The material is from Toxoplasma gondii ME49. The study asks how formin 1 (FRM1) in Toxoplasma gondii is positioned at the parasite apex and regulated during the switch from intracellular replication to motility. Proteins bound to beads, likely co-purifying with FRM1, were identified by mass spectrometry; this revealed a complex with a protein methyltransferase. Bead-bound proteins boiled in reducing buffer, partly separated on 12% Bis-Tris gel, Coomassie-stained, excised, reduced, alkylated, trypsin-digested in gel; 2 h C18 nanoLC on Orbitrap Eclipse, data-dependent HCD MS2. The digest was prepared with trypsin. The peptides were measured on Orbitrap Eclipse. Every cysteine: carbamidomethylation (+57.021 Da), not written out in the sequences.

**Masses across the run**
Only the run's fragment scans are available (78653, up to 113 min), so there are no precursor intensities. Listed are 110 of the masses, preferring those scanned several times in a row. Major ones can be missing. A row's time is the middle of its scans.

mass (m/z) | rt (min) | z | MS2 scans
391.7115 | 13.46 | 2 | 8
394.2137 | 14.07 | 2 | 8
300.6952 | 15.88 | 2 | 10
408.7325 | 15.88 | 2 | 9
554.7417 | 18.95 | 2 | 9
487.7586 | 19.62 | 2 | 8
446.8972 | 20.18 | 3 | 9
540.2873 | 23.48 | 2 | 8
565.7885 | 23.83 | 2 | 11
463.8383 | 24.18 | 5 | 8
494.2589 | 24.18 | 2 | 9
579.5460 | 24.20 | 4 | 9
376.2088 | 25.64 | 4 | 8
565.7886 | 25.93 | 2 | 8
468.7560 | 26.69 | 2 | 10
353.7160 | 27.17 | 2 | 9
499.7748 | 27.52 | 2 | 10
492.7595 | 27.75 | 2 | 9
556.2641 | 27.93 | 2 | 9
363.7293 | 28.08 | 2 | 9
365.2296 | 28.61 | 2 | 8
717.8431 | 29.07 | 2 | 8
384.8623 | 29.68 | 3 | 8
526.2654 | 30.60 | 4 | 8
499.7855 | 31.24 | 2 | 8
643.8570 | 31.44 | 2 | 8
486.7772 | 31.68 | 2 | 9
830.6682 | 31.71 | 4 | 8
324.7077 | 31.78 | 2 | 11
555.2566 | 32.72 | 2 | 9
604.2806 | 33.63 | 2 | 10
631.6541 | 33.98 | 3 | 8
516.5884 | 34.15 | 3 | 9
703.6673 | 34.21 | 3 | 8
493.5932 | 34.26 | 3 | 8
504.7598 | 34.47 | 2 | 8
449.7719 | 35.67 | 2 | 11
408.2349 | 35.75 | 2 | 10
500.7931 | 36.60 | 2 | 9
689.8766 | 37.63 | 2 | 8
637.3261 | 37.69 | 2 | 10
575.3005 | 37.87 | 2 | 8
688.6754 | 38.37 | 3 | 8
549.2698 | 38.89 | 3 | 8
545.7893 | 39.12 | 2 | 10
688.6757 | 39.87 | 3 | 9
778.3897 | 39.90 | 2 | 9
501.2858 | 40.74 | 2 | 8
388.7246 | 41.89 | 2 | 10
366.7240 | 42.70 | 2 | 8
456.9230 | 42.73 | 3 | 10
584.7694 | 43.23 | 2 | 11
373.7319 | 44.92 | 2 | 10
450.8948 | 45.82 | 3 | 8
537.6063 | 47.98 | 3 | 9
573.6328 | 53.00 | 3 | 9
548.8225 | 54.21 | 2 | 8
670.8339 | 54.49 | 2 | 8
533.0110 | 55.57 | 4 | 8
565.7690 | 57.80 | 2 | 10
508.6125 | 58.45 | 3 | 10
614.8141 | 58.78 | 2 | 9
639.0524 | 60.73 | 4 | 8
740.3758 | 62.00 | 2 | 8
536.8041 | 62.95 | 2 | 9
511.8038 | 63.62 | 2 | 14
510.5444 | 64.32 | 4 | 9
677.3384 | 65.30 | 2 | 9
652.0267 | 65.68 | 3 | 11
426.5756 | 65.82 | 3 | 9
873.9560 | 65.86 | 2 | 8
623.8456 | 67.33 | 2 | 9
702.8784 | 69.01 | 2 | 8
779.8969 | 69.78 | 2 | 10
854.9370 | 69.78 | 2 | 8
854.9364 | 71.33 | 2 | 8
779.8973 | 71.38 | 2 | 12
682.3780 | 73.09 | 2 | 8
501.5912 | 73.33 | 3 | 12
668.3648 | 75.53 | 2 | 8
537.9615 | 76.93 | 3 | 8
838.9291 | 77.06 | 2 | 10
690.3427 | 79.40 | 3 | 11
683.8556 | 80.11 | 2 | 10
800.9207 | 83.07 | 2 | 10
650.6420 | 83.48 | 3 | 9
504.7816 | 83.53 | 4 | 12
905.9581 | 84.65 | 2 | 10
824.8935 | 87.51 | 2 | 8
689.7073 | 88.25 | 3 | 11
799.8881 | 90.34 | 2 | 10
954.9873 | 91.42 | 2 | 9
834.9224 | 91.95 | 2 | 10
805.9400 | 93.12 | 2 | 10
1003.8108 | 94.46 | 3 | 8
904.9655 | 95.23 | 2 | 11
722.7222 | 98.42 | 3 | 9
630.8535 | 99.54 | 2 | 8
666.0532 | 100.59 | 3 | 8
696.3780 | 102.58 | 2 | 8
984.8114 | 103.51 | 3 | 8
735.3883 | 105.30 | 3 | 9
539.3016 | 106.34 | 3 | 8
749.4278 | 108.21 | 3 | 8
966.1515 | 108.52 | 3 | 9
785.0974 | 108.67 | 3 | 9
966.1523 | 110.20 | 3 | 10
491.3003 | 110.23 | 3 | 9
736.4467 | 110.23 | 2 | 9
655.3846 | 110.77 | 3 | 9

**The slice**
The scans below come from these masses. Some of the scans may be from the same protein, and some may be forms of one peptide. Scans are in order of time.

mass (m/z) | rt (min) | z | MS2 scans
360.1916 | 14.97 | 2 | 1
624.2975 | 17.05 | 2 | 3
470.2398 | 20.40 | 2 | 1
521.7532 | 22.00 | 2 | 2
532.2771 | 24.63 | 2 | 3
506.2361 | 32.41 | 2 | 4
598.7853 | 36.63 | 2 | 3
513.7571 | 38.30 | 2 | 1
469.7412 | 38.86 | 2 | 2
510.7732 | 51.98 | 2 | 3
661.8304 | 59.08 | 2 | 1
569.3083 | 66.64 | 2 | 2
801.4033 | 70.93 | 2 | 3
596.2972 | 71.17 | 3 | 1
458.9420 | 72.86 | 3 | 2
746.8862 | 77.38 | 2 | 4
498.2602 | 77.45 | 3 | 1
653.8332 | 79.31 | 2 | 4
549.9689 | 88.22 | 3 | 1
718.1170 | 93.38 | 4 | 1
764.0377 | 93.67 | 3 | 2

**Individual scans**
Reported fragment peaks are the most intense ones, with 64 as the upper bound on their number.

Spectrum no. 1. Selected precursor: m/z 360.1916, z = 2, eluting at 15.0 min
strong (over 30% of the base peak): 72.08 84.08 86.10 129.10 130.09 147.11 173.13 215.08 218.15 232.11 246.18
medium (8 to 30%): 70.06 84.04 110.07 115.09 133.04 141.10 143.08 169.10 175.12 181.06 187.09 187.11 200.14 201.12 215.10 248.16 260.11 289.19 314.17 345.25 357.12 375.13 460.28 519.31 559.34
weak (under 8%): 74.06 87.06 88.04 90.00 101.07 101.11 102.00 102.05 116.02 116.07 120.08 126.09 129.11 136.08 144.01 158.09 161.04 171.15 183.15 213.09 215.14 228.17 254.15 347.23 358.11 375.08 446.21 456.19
Peak assignments: none
Best match: unassigned

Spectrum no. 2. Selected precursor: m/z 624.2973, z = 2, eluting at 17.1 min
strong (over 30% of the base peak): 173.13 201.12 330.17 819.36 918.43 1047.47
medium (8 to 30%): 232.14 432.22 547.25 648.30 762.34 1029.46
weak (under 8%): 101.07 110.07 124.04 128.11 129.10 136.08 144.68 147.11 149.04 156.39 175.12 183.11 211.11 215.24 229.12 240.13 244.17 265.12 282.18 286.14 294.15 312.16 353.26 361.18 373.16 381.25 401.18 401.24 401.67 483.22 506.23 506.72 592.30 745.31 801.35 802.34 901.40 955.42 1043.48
Peak assignments: 175.12 [y(1)], 232.14 [y(2)], 361.18 [y(3)], 432.22 [y(4)], 547.25 [y(5)], 648.30 [y(6)], 762.34 [y(7)], 819.36 [y(8)], 918.43 [y(9)], 1047.47 [y(10)], 201.12 [b(2)], 330.17 [b(3)], 745.31 [y(7)-NH3], 373.16 [y(7)-NH3++], 801.35 [y(8)-H2O], 802.34 [y(8)-NH3], 401.18 [y(8)-H2O++], 401.67 [y(8)-NH3++], 901.40 [y(9)-NH3], 1029.46 [y(10)-H2O], 183.11 [b(2)-H2O], 312.16 [b(3)-H2O], 173.13 [a(2)], 211.11 [internal-VE-H2O], 229.12 [internal-VE], 286.14 [internal-EVG]
Best match: TVEVGNTDAEGR
Confidence: secure
Not ruled out: none in contention

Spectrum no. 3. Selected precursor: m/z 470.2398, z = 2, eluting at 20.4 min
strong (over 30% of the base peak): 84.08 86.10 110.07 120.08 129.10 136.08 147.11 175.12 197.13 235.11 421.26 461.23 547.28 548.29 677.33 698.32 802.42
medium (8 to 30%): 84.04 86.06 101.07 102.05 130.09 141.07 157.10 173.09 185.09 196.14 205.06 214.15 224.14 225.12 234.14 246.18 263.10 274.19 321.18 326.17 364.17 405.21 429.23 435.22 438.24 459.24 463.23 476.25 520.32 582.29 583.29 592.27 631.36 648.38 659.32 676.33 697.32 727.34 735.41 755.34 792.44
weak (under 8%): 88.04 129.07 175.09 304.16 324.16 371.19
Peak assignments: 175.12 [y(1)], 274.19 [y(2)], 421.26 [y(3)], 520.32 [y(4)], 648.38 [y(5)], 735.41 [y(6)], 792.44 [y(7)], 205.06 [b(2)], 631.36 [y(5)-NH3], 141.07 [b(2)-CH4SO], 438.24 [p-CH4SO++], 461.23 [p-H2O++], 84.04 [imm(Q-NH3)], 101.07 [imm(Q)], 120.08 [imm(F)]
Best match: M[+15.9949]GSQVFVR
Confidence: secure
Not ruled out: none in contention
Another precursor seems to contribute: DFEAATER, 2+, precursor 469.71. Ions: 263.10 [b(2)], 304.16 [y(2)], 405.21 [y(3)], 476.25 [y(4)], 547.28 [y(5)], 676.33 [y(6)]

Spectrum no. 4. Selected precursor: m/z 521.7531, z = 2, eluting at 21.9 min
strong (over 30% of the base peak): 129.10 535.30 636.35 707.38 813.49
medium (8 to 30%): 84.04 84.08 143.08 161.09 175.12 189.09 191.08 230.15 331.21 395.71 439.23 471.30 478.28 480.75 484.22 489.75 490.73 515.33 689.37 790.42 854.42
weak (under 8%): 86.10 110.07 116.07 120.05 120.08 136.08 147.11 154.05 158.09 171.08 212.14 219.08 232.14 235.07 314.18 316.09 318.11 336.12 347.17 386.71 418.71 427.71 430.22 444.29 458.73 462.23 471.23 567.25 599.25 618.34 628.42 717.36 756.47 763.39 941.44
Peak assignments: 175.12 [y(1)], 331.21 [y(3)], 478.28 [y(4)], 535.30 [y(5)], 636.35 [y(6)], 707.38 [y(7)], 854.42 [y(8)], 427.71 [y(8)++], 941.44 [y(9)], 471.23 [y(9)++], 189.09 [b(2)], 336.12 [b(3)], 158.09 [y(1)-NH3], 314.18 [y(3)-NH3], 618.34 [y(6)-H2O], 689.37 [y(7)-H2O], 790.42 [y(8)-CH4SO], 395.71 [y(8)-CH4SO++], 418.71 [y(8)-H2O++], 439.23 [y(9)-CH4SO++], 462.23 [y(9)-H2O++], 171.08 [b(2)-H2O], 318.11 [b(3)-H2O], 161.09 [a(2)], 489.75 [p-CH4SO++], 191.08 [internal-M[+15.9949]A-CO], 219.08 [internal-M[+15.9949]A], 235.07 [internal-SM[+15.9949]], 120.08 [imm(F)]
Best match: TSM[+15.9949]ATGFGVR
Confidence: secure
Not ruled out: none in contention
Another precursor seems to contribute: TKGQLAGVLR, 2+, precursor 521.82. Ions: 230.15 [b(2)], 444.29 [y(4)], 515.33 [y(5)], 628.42 [y(6)], 756.47 [y(7)], 813.49 [y(8)]

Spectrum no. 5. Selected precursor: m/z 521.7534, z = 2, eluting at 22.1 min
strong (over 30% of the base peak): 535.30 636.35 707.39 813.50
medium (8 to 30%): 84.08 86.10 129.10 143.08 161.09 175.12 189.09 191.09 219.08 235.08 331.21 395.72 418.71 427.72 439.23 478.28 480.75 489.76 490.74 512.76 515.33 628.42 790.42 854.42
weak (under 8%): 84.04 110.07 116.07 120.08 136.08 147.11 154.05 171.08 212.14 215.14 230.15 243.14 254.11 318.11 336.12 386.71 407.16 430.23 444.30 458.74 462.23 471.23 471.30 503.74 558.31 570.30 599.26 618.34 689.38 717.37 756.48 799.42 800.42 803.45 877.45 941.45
Same precursor as scan 4 and at about the same time. The peaks in common include scan 4's y(4), y(5), y(6), y(7), y(8), y(8)++, y(9) and y(9)++.
Peak assignments: 175.12 [y(1)], 331.21 [y(3)], 478.28 [y(4)], 535.30 [y(5)], 636.35 [y(6)], 707.39 [y(7)], 854.42 [y(8)], 427.72 [y(8)++], 941.45 [y(9)], 471.23 [y(9)++], 189.09 [b(2)], 336.12 [b(3)], 407.16 [b(4)], 618.34 [y(6)-H2O], 689.38 [y(7)-H2O], 790.42 [y(8)-CH4SO], 395.72 [y(8)-CH4SO++], 418.71 [y(8)-H2O++], 877.45 [y(9)-CH4SO], 439.23 [y(9)-CH4SO++], 462.23 [y(9)-H2O++], 171.08 [b(2)-H2O], 318.11 [b(3)-H2O], 161.09 [a(2)], 489.76 [p-CH4SO++], 512.76 [p-H2O++], 191.09 [internal-M[+15.9949]A-CO], 219.08 [internal-M[+15.9949]A], 235.08 [internal-SM[+15.9949]], 120.08 [imm(F)]
Best match: TSM[+15.9949]ATGFGVR
Confidence: secure
Not ruled out: none in contention
Another precursor seems to contribute: TKGQLAGVLR, 2+, precursor 521.82. Ions: 230.15 [b(2)], 444.30 [y(4)], 515.33 [y(5)], 628.42 [y(6)], 756.48 [y(7)], 813.50 [y(8)]

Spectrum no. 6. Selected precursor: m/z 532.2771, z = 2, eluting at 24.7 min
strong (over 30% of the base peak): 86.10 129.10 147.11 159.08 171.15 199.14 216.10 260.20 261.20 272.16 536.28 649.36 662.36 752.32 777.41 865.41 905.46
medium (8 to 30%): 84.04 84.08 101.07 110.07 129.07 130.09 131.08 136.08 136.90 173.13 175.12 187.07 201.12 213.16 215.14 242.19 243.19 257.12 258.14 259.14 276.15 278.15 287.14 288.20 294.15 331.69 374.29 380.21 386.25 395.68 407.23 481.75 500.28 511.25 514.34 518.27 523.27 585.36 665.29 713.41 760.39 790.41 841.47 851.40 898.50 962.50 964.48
Peak assignments: 147.11 [y(1)], 294.15 [y(2)], 407.23 [y(3)], 536.28 [y(4)], 649.36 [y(5)], 777.41 [y(6)], 962.50 [y(9)], 481.75 [y(9)++], 159.08 [b(2)], 216.10 [b(3)], 287.14 [b(4)], 129.10 [y(1)-H2O], 130.09 [y(1)-NH3], 518.27 [y(4)-H2O], 585.36 [y(5)-CH4SO], 760.39 [y(6)-NH3], 380.21 [y(6)-H2O++], 841.47 [y(8)-CH4SO], 898.50 [y(9)-CH4SO], 511.25 [b(6)-NH3], 131.08 [a(2)], 259.14 [a(4)], 523.27 [p-H2O++], 257.12 [internal-GAQ], 84.04 [imm(E-H2O)], 84.08 [imm(K-NH3)], 86.10 [imm(L/I)], 101.07 [imm(Q)]
Best match: TGGAQIELM[+15.9949]K
Confidence: secure
Not ruled out: none in contention
Another precursor seems to contribute: VVISGNTDMK, 2+, precursor 532.28. Ions: 199.14 [b(2)], 278.15 [y(2)], 665.29 [y(6)], 752.32 [y(7)], 865.41 [y(8)], 964.48 [y(9)]

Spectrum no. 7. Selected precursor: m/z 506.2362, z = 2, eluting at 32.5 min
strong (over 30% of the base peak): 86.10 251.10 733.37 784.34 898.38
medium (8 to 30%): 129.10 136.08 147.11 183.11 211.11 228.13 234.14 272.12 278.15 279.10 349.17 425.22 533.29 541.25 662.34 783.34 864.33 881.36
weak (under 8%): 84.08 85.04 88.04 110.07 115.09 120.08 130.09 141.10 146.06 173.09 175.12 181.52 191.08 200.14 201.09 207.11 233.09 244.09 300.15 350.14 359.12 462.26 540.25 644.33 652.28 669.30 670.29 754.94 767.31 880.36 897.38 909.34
Peak assignments: 147.11 [y(1)], 234.14 [y(2)], 349.17 [y(3)], 462.26 [y(4)], 533.29 [y(5)], 662.34 [y(6)], 733.37 [y(7)], 279.10 [b(2)], 350.14 [b(3)], 129.10 [y(1)-H2O], 130.09 [y(1)-NH3], 644.33 [y(6)-H2O], 88.04 [a(1)], 251.10 [a(2)], 173.09 [internal-AE-CO], 201.09 [internal-AE], 272.12 [internal-AEA], 300.15 [internal-ALD], 84.08 [imm(K-NH3)], 86.10 [imm(L/I)], 136.08 [imm(Y)]
Best match: DYAEALDSK
Confidence: secure
Not ruled out: none in contention
Another precursor seems to contribute: LNNEDFMK, 2+, precursor 505.73. Ions: 228.13 [b(2)], 278.15 [y(2)], 425.22 [y(3)], 540.25 [y(4)], 783.34 [y(6)], 897.38 [y(7)]

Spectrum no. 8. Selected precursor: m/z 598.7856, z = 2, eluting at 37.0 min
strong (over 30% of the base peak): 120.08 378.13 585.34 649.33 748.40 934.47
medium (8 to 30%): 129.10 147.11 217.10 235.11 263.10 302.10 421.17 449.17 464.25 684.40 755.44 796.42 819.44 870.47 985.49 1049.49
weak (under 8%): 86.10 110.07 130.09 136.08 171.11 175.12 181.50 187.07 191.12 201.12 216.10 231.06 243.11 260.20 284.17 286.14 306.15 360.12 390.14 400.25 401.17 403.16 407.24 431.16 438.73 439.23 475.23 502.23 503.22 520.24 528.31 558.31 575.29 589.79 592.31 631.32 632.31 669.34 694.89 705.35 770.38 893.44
Peak assignments: 147.11 [y(1)], 260.20 [y(2)], 407.24 [y(3)], 464.25 [y(4)], 592.31 [y(5)], 649.33 [y(6)], 748.40 [y(7)], 819.44 [y(8)], 934.47 [y(9)], 1049.49 [y(10)], 263.10 [b(2)], 378.13 [b(3)], 449.17 [b(4)], 129.10 [y(1)-H2O], 130.09 [y(1)-NH3], 400.25 [y(4)-CH4SO], 528.31 [y(5)-CH4SO], 575.29 [y(5)-NH3], 585.34 [y(6)-CH4SO], 632.31 [y(6)-NH3], 684.40 [y(7)-CH4SO], 755.44 [y(8)-CH4SO], 870.47 [y(9)-CH4SO], 985.49 [y(10)-CH4SO], 360.12 [b(3)-H2O], 431.16 [b(4)-H2O], 235.11 [a(2)], 421.17 [a(4)], 171.11 [internal-AV], 187.07 [internal-DA], 231.06 [internal-DD], 243.11 [internal-GQG], 286.14 [internal-DAV], 302.10 [internal-DDA], 390.14 [internal-GQGM[+15.9949]], 401.17 [internal-DDAV], 86.10 [imm(L/I)], 120.08 [imm(F)]
Best match: FDDAVGQGM[+15.9949]LK
Confidence: secure
Not ruled out: none in contention

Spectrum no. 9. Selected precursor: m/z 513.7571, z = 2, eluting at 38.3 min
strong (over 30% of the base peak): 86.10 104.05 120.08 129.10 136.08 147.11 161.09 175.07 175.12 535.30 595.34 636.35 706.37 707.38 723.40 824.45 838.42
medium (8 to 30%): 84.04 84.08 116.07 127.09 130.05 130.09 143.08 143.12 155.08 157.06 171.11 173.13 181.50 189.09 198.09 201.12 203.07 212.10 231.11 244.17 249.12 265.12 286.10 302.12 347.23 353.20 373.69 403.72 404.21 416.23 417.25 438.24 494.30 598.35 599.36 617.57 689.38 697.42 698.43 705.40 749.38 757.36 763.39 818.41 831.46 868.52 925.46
Relative to scan 4, this peptide measures about 15.99 Da lighter. Recurring here: that scan's b(2), y(1), y(5), y(6) and y(7). Moved by the same mass: that scan's y(8) to 838.42, y(9) to 925.46.
Peak assignments: 175.12 [y(1)], 535.30 [y(5)], 636.35 [y(6)], 707.38 [y(7)], 838.42 [y(8)], 925.46 [y(9)], 189.09 [b(2)], 689.38 [y(7)-H2O], 302.12 [b(3)-H2O], 161.09 [a(2)], 104.05 [imm(M)], 120.08 [imm(F)]
Best match: TSMATGFGVR
Confidence: secure
Not ruled out: none in contention

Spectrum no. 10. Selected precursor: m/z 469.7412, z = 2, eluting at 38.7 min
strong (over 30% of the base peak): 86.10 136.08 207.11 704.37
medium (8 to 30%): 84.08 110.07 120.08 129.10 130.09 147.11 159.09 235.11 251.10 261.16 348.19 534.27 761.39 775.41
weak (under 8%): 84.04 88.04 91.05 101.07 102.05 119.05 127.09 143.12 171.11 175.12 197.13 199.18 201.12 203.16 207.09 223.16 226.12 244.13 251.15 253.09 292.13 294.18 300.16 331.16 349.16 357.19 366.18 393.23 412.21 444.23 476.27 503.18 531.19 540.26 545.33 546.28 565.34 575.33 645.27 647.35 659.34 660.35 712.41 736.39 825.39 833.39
Peak assignments: 147.11 [y(1)], 261.16 [y(2)], 348.19 [y(3)], 534.27 [y(4)], 647.35 [y(5)], 704.37 [y(6)], 775.41 [y(7)], 235.11 [b(2)], 292.13 [b(3)], 129.10 [y(1)-H2O], 130.09 [y(1)-NH3], 244.13 [y(2)-NH3], 331.16 [y(3)-NH3], 207.11 [a(2)], 143.12 [internal-GL-CO], 171.11 [internal-GL], 357.19 [internal-GLW], 444.23 [internal-GLWS], 84.08 [imm(K-NH3)], 86.10 [imm(L/I)], 136.08 [imm(Y)], 159.09 [imm(W)]
Best match: YAGLWSNK
Confidence: secure
Not ruled out: none in contention

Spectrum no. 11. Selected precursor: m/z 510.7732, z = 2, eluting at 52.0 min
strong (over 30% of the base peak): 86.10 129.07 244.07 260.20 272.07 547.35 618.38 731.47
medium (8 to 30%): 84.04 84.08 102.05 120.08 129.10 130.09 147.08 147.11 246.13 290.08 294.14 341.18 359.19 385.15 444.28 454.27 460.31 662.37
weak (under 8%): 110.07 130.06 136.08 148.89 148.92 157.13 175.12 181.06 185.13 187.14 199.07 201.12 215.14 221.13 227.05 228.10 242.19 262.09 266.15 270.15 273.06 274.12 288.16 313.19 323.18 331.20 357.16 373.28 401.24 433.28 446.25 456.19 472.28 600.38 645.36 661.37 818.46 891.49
Peak assignments: 147.11 [y(1)], 260.20 [y(2)], 373.28 [y(3)], 460.31 [y(4)], 547.35 [y(5)], 618.38 [y(6)], 731.47 [y(7)], 446.25 [y(8)++], 290.08 [b(2)], 129.10 [y(1)-H2O], 130.09 [y(1)-NH3], 242.19 [y(2)-H2O], 600.38 [y(6)-H2O], 272.07 [b(2)-H2O], 385.15 [b(3)-H2O], 456.19 [b(4)-H2O], 102.05 [a(1)], 262.09 [a(2)], 157.13 [internal-LA-CO], 185.13 [internal-LA], 201.12 [internal-SI], 246.13 [internal-CL-CO], 270.15 [internal-SSI-H2O], 274.12 [internal-CL], 288.16 [internal-SSI], 359.19 [internal-LASS], 401.24 [internal-SSIL], 84.04 [imm(E-H2O)], 84.08 [imm(K-NH3)], 86.10 [imm(L/I)]
Best match: ECLASSILK
Confidence: secure
Not ruled out: none in contention

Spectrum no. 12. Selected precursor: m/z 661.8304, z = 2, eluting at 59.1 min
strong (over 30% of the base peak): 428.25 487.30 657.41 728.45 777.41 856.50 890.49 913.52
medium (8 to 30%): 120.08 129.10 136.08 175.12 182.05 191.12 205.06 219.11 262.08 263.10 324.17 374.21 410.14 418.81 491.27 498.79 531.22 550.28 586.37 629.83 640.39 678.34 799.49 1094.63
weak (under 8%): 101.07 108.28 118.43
Peak assignments: 175.12 [y(1)], 374.21 [y(4)], 487.30 [y(5)], 586.37 [y(6)], 657.41 [y(7)], 728.45 [y(8)], 856.50 [y(10)], 913.52 [y(11)], 263.10 [b(2)], 410.14 [b(3)], 640.39 [y(7)-NH3], 531.22 [b(6)-CH4SO], 629.83 [p-CH4SO++], 205.06 [internal-M[+15.9949]G], 262.08 [internal-M[+15.9949]GG], 120.08 [imm(F)]
Best match: FDM[+15.9949]GGAAAVLGAAR
Confidence: secure
Not ruled out: none in contention

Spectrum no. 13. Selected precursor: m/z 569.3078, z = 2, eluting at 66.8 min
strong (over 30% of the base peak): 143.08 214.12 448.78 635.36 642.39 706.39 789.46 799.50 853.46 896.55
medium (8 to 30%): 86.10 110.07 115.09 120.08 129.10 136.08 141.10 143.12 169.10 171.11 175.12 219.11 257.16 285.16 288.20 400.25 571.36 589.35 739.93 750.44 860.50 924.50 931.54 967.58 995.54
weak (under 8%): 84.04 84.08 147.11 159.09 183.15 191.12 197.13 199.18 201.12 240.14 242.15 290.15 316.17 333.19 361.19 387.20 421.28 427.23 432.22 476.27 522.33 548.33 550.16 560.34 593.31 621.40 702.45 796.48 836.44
Peak assignments: 175.12 [y(1)], 288.20 [y(2)], 548.33 [y(4)], 635.36 [y(5)], 706.39 [y(6)], 853.46 [y(7)], 427.23 [y(7)++], 924.50 [y(8)], 995.54 [y(9)], 143.08 [b(2)], 214.12 [b(3)], 285.16 [b(4)], 432.22 [b(5)], 571.36 [y(5)-CH4SO], 642.39 [y(6)-CH4SO], 789.46 [y(7)-CH4SO], 836.44 [y(7)-NH3], 860.50 [y(8)-CH4SO], 931.54 [y(9)-CH4SO], 115.09 [a(2)], 257.16 [a(4)], 290.15 [internal-AAF], 361.19 [internal-AAAF], 86.10 [imm(L/I)], 120.08 [imm(F)]
Best match: AAAAFASM[+15.9949]LLR
Confidence: secure
Not ruled out: none in contention
Another precursor seems to contribute: GIAPPIITVEK, 2+, precursor 569.35. Ions: 147.11 [y(1)], 171.11 [b(2)], 242.15 [b(3)], 476.27 [y(4)], 589.35 [y(5)], 799.50 [y(7)], 896.55 [y(8)], 967.58 [y(9)]

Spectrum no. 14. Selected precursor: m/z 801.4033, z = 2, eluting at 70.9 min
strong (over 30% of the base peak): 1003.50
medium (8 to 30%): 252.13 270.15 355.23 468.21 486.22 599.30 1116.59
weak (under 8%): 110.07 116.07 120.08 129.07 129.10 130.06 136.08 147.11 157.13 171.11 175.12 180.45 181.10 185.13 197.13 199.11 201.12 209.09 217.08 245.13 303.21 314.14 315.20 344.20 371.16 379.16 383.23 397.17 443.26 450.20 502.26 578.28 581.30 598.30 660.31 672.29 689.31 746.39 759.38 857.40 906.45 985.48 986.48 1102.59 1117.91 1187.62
Peak assignments: 147.11 [y(1)], 315.20 [y(3)], 443.26 [y(4)], 660.31 [y(6)], 759.38 [y(7)], 906.45 [y(8)], 1003.50 [y(9)], 502.26 [y(9)++], 1116.59 [y(10)], 1187.62 [y(11)], 217.08 [b(2)], 314.14 [b(3)], 486.22 [b(5)], 599.30 [b(6)], 129.10 [y(1)-H2O], 201.12 [y(2)-NH3], 986.48 [y(9)-NH3], 397.17 [b(4)-H2O], 468.21 [b(5)-H2O], 581.30 [b(6)-H2O], 157.13 [internal-AI-CO], 171.11 [internal-PT-CO], 181.10 [internal-PT-H2O], 185.13 [internal-AI], 199.11 [internal-PT], 245.13 [internal-PF], 252.13 [internal-PTA-H2O], 270.15 [internal-PTA], 344.20 [internal-PFV], 383.23 [internal-PTAI], 689.31 [internal-PFVGCQ], 120.08 [imm(F)]
Best match: TDPTAIPFVGCQPAK
Confidence: secure
Not ruled out: none in contention

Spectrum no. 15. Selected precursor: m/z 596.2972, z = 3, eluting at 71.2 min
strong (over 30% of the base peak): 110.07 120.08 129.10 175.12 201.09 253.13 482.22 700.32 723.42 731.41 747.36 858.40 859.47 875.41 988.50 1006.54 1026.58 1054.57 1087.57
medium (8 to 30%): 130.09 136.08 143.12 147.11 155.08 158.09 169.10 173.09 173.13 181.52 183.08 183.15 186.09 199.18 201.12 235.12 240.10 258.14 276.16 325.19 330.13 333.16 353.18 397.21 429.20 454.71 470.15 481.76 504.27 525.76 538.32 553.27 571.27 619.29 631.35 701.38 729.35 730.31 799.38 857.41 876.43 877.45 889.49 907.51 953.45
Peak assignments: 147.11 [y(1)], 276.16 [y(2)], 504.27 [y(4)], 619.29 [y(5)], 747.36 [y(6)], 875.41 [y(7)], 988.50 [y(8)], 1087.57 [y(9)], 201.09 [b(2)], 571.27 [b(6)], 700.32 [b(7)], 799.38 [b(8)], 129.10 [y(1)-H2O], 130.09 [y(1)-NH3], 258.14 [y(2)-H2O], 729.35 [y(6)-H2O], 857.41 [y(7)-H2O], 858.40 [y(7)-NH3], 429.20 [y(7)-H2O++], 183.08 [b(2)-H2O], 240.10 [b(3)-H2O], 353.18 [b(4)-H2O], 482.22 [b(5)-H2O], 553.27 [b(6)-H2O], 173.09 [a(2)], 330.13 [internal-EAE]
Best match: EAGLEAEVLQQDDIEK
Confidence: secure
Not ruled out: none in contention

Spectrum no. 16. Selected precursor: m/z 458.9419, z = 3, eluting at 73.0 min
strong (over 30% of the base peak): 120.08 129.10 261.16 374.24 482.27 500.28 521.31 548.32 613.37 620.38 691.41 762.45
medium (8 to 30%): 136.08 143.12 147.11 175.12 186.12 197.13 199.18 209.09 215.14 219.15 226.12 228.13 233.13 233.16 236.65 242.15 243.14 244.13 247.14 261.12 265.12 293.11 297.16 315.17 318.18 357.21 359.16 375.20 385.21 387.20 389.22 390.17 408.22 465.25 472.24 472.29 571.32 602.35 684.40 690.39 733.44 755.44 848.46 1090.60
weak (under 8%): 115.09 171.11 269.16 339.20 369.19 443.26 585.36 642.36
Peak assignments: 147.11 [y(1)], 261.16 [y(2)], 374.24 [y(3)], 521.31 [y(4)], 620.38 [y(5)], 691.41 [y(6)], 762.45 [y(7)], 186.12 [b(2)], 243.14 [b(3)], 387.20 [b(5)], 500.28 [b(6)], 613.37 [b(7)], 684.40 [b(8)], 755.44 [b(9)], 129.10 [y(1)-H2O], 244.13 [y(2)-NH3], 357.21 [y(3)-NH3], 226.12 [b(3)-NH3], 369.19 [b(5)-H2O], 482.27 [b(6)-H2O], 472.29 [a(6)], 143.12 [internal-AV-CO], 171.11 [internal-AV], 219.15 [internal-VF-CO], 228.13 [internal-LN], 242.15 [internal-AAV], 247.14 [internal-VF], 315.17 [internal-GGSI], 318.18 [internal-AVF], 375.20 [internal-FLN], 389.22 [internal-AAVF], 120.08 [imm(F)]
Best match: GKGGSIIAAVFLNK
Confidence: secure
Not ruled out: none in contention
Another precursor seems to contribute: DKDLLPYEIINKDGKPYIR, 5+, precursor 458.85. Ions: 175.12 [y(1)], 359.16 [b(3)], 472.24 [b(4)], 548.32 [y(4)], 733.44 [y(6)], 848.46 [y(7)], 1090.60 [y(9)]

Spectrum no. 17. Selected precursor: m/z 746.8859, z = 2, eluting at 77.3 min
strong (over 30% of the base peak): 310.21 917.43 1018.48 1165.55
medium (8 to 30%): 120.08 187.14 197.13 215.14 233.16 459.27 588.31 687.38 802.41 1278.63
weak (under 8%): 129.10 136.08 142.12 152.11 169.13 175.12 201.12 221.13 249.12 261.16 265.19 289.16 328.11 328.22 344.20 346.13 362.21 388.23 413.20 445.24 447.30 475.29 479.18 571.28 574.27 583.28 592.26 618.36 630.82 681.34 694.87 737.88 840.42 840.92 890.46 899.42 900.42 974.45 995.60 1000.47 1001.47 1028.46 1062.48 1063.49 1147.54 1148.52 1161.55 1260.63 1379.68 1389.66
Peak assignments: 175.12 [y(1)], 289.16 [y(2)], 388.23 [y(3)], 459.27 [y(4)], 588.31 [y(5)], 687.38 [y(6)], 344.20 [y(6)++], 802.41 [y(7)], 917.43 [y(8)], 1018.48 [y(9)], 1165.55 [y(10)], 583.28 [y(10)++], 1278.63 [y(11)], 1379.68 [y(12)], 215.14 [b(2)], 328.22 [b(3)], 475.29 [b(4)], 571.28 [y(5)-NH3], 899.42 [y(8)-H2O], 1000.47 [y(9)-H2O], 1147.54 [y(10)-H2O], 1148.52 [y(10)-NH3], 574.27 [y(10)-H2O++], 1260.63 [y(11)-H2O], 630.82 [y(11)-H2O++], 681.34 [y(12)-H2O++], 197.13 [b(2)-H2O], 310.21 [b(3)-H2O], 187.14 [a(2)], 447.30 [a(4)], 737.88 [p-H2O++], 221.13 [internal-FT-CO], 233.16 [internal-LF-CO], 249.12 [internal-FT], 261.16 [internal-LF], 362.21 [internal-TLF], 479.18 [internal-FTDD], 120.08 [imm(F)], 900.42 [y(8)-H2O iso1]
Best match: LTLFTDDVEAVNR
Confidence: secure
Not ruled out: none in contention

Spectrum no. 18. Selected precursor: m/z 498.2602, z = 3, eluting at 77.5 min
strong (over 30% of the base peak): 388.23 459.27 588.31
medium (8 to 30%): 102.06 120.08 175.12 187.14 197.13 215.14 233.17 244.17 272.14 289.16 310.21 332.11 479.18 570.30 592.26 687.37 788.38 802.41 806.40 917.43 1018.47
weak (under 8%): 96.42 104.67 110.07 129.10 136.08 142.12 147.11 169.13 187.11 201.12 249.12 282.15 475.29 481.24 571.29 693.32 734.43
The same neutral mass as scan 17, at another charge and at about the same time. Recurring here: scan 17's y(2), y(3), y(4), y(5), y(6), y(7), y(8) and y(9).
Peak assignments: 175.12 [y(1)], 289.16 [y(2)], 388.23 [y(3)], 459.27 [y(4)], 588.31 [y(5)], 687.37 [y(6)], 802.41 [y(7)], 917.43 [y(8)], 1018.47 [y(9)], 215.14 [b(2)], 475.29 [b(4)], 806.40 [b(7)], 272.14 [y(2)-NH3], 570.30 [y(5)-H2O], 197.13 [b(2)-H2O], 310.21 [b(3)-H2O], 788.38 [b(7)-H2O], 187.14 [a(2)], 249.12 [internal-FT], 332.11 [internal-TDD], 479.18 [internal-FTDD], 102.06 [imm(E)], 120.08 [imm(F)]
Best match: LTLFTDDVEAVNR
Confidence: secure
Not ruled out: none in contention

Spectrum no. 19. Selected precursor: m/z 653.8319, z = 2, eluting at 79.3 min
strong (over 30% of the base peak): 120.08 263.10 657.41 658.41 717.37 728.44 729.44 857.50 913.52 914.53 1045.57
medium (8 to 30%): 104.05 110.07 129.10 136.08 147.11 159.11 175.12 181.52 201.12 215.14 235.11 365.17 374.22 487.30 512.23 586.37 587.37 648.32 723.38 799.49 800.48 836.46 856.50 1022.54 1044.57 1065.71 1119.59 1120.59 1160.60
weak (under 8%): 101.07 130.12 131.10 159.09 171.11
Compared with scan 12, this peptide measures about 16.00 Da lighter. Recurring here: that scan's y(1), y(4), y(5), y(6), y(7), y(8), y(10) and y(11).
Peak assignments: 175.12 [y(1)], 374.22 [y(4)], 487.30 [y(5)], 586.37 [y(6)], 657.41 [y(7)], 728.44 [y(8)], 856.50 [y(10)], 913.52 [y(11)], 1044.57 [y(12)], 263.10 [b(2)], 235.11 [a(2)], 104.05 [imm(M)], 120.08 [imm(F)]
Best match: FDMGGAAAVLGAAR
Confidence: secure
Not ruled out: none in contention

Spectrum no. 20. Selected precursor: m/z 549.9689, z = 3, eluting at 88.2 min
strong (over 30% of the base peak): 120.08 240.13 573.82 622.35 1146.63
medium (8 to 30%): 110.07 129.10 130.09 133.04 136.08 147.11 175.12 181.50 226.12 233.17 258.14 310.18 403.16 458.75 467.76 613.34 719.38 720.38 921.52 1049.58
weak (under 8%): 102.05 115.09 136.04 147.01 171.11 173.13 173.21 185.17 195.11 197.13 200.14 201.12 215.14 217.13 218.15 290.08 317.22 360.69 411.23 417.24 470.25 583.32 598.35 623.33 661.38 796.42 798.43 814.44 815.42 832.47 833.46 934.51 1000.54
Peak assignments: 147.11 [y(1)], 310.18 [y(2)], 411.23 [y(3)], 921.52 [y(7)], 1049.58 [y(8)], 1146.63 [y(9)], 573.82 [y(9)++], 622.35 [y(10)++], 258.14 [b(3)], 129.10 [y(1)-H2O], 130.09 [y(1)-NH3], 613.34 [y(10)-H2O++], 240.13 [b(3)-H2O], 173.13 [internal-SL-CO], 195.11 [internal-PP], 197.13 [internal-LT-H2O], 201.12 [internal-SL], 215.14 [internal-LT], 226.12 [internal-PQ], 583.32 [internal-PPQFI], 623.33 [internal-PQFIH], 720.38 [internal-PPQFIH], 110.07 [imm(H)], 120.08 [imm(F)], 136.08 [imm(Y)]
Best match: GSLFPPQFIHLTYK
Confidence: secure
Not ruled out: none in contention

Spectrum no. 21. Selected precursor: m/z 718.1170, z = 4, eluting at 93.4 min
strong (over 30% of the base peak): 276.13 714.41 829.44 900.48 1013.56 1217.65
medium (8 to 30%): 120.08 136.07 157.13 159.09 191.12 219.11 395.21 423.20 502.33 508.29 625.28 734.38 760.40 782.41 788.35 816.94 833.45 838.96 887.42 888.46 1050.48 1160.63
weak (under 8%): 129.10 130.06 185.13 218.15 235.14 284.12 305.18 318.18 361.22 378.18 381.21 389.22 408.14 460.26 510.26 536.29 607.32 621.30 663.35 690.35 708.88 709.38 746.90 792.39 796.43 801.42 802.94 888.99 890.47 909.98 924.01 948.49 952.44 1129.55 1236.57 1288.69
Peak assignments: 218.15 [y(2)], 305.18 [y(3)], 663.35 [y(6)], 792.39 [y(7)], 952.44 [y(8)], 1129.55 [y(20)++], 185.13 [b(2)], 708.88 [b(13)++], 782.41 [b(14)++], 838.96 [b(15)++], 924.01 [b(17)++], 129.10 [y(1)-H2O], 157.13 [a(2)], 120.08 [imm(F)], 709.38 [b(13)++ iso1]
Best match: ALGELKPENVEVHFLVAACENMISAK
Confidence: probable
Not ruled out: PGEVTHLVGKPEGFALWYVYDEYAK picked at isotope +1 [outside chance]
Different peptides fit this precursor.
Another precursor seems to contribute: FAGFLADPDILTR, 2+, precursor 718.38. Ions: 219.11 [b(2)], 276.13 [b(3)], 423.20 [b(4)], 502.33 [y(4)], 536.29 [b(5)], 607.32 [b(6)], 714.41 [y(6)], 829.44 [y(7)], 900.48 [y(8)], 1013.56 [y(9)], 1160.63 [y(10)], 1217.65 [y(11)], 1288.69 [y(12)]

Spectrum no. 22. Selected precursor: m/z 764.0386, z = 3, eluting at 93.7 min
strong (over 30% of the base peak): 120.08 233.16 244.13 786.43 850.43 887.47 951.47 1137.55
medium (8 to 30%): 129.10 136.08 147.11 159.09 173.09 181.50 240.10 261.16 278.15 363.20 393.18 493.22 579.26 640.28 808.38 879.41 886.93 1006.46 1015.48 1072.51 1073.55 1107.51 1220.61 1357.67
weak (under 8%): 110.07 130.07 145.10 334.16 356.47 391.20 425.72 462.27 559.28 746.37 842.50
Peak assignments: 147.11 [y(1)], 278.15 [y(2)], 393.18 [y(3)], 579.26 [y(4)], 808.38 [y(7)], 879.41 [y(8)], 1107.51 [y(10)], 1220.61 [y(11)], 1357.67 [y(12)], 886.93 [y(16)++], 1015.48 [y(18)++], 261.16 [b(2)], 1072.51 [b(19)++], 129.10 [y(1)-H2O], 1006.46 [y(18)-H2O++], 233.16 [a(2)], 110.07 [imm(H)], 120.08 [imm(F)], 159.09 [imm(W)]
Best match: FIEQASWAHIDIAGTAWDMK
Confidence: secure
Not ruled out: none in contention
Another precursor seems to contribute: TAAFWTPLFGM[+15.9949]GGR, 2+, precursor 764.37. Ions: 173.09 [b(2)], 244.13 [b(3)], 391.20 [b(4)], 493.22 [y(5)], 850.43 [y(8)], 951.47 [y(9)], 1137.55 [y(10)]

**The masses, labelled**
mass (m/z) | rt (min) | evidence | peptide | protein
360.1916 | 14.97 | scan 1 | unknown | -
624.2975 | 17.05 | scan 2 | TVEVGNTDAEGR | LAP
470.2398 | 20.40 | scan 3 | M[+15.9949]GSQVFVR | LAP
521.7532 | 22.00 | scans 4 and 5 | TSM[+15.9949]ATGFGVR | LAP
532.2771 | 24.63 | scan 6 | TGGAQIELM[+15.9949]K | LAP
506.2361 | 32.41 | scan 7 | DYAEALDSK | LAP
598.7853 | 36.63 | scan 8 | FDDAVGQGM[+15.9949]LK | LAP
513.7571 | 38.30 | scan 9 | TSMATGFGVR | LAP
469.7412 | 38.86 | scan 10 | YAGLWSNK | LAP
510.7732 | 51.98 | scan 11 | ECLASSILK | LAP
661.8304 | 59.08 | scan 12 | FDM[+15.9949]GGAAAVLGAAR | LAP
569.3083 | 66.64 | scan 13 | AAAAFASM[+15.9949]LLR | LAP
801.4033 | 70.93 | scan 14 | TDPTAIPFVGCQPAK | LAP
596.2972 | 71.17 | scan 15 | EAGLEAEVLQQDDIEK | LAP
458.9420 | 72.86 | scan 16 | GKGGSIIAAVFLNK | LAP
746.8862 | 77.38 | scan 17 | LTLFTDDVEAVNR | LAP
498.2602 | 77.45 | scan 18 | LTLFTDDVEAVNR | LAP
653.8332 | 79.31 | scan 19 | FDMGGAAAVLGAAR | LAP
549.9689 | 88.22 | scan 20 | GSLFPPQFIHLTYK | LAP
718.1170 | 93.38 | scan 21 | ALGELKPENVEVHFLVAACENMISAK | LAP
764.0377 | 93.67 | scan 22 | FIEQASWAHIDIAGTAWDMK | LAP

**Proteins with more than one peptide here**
- Scans 2, 3, 4, 5, 6, 7, 8, 9, 10, 11, 12, 13, 14, 15, 16, 17, 18, 19, 20, 21 and 22: 17 peptides of Leucyl aminopeptidase LAP (LAP, S8GHV2). These scans cover residues 231-245, 298-308, 320-327, 358-368, 439-451, 492-507, 519-532, 558-607, 622-633, 670-686, 703-711 and 722-765 of its 781 residues.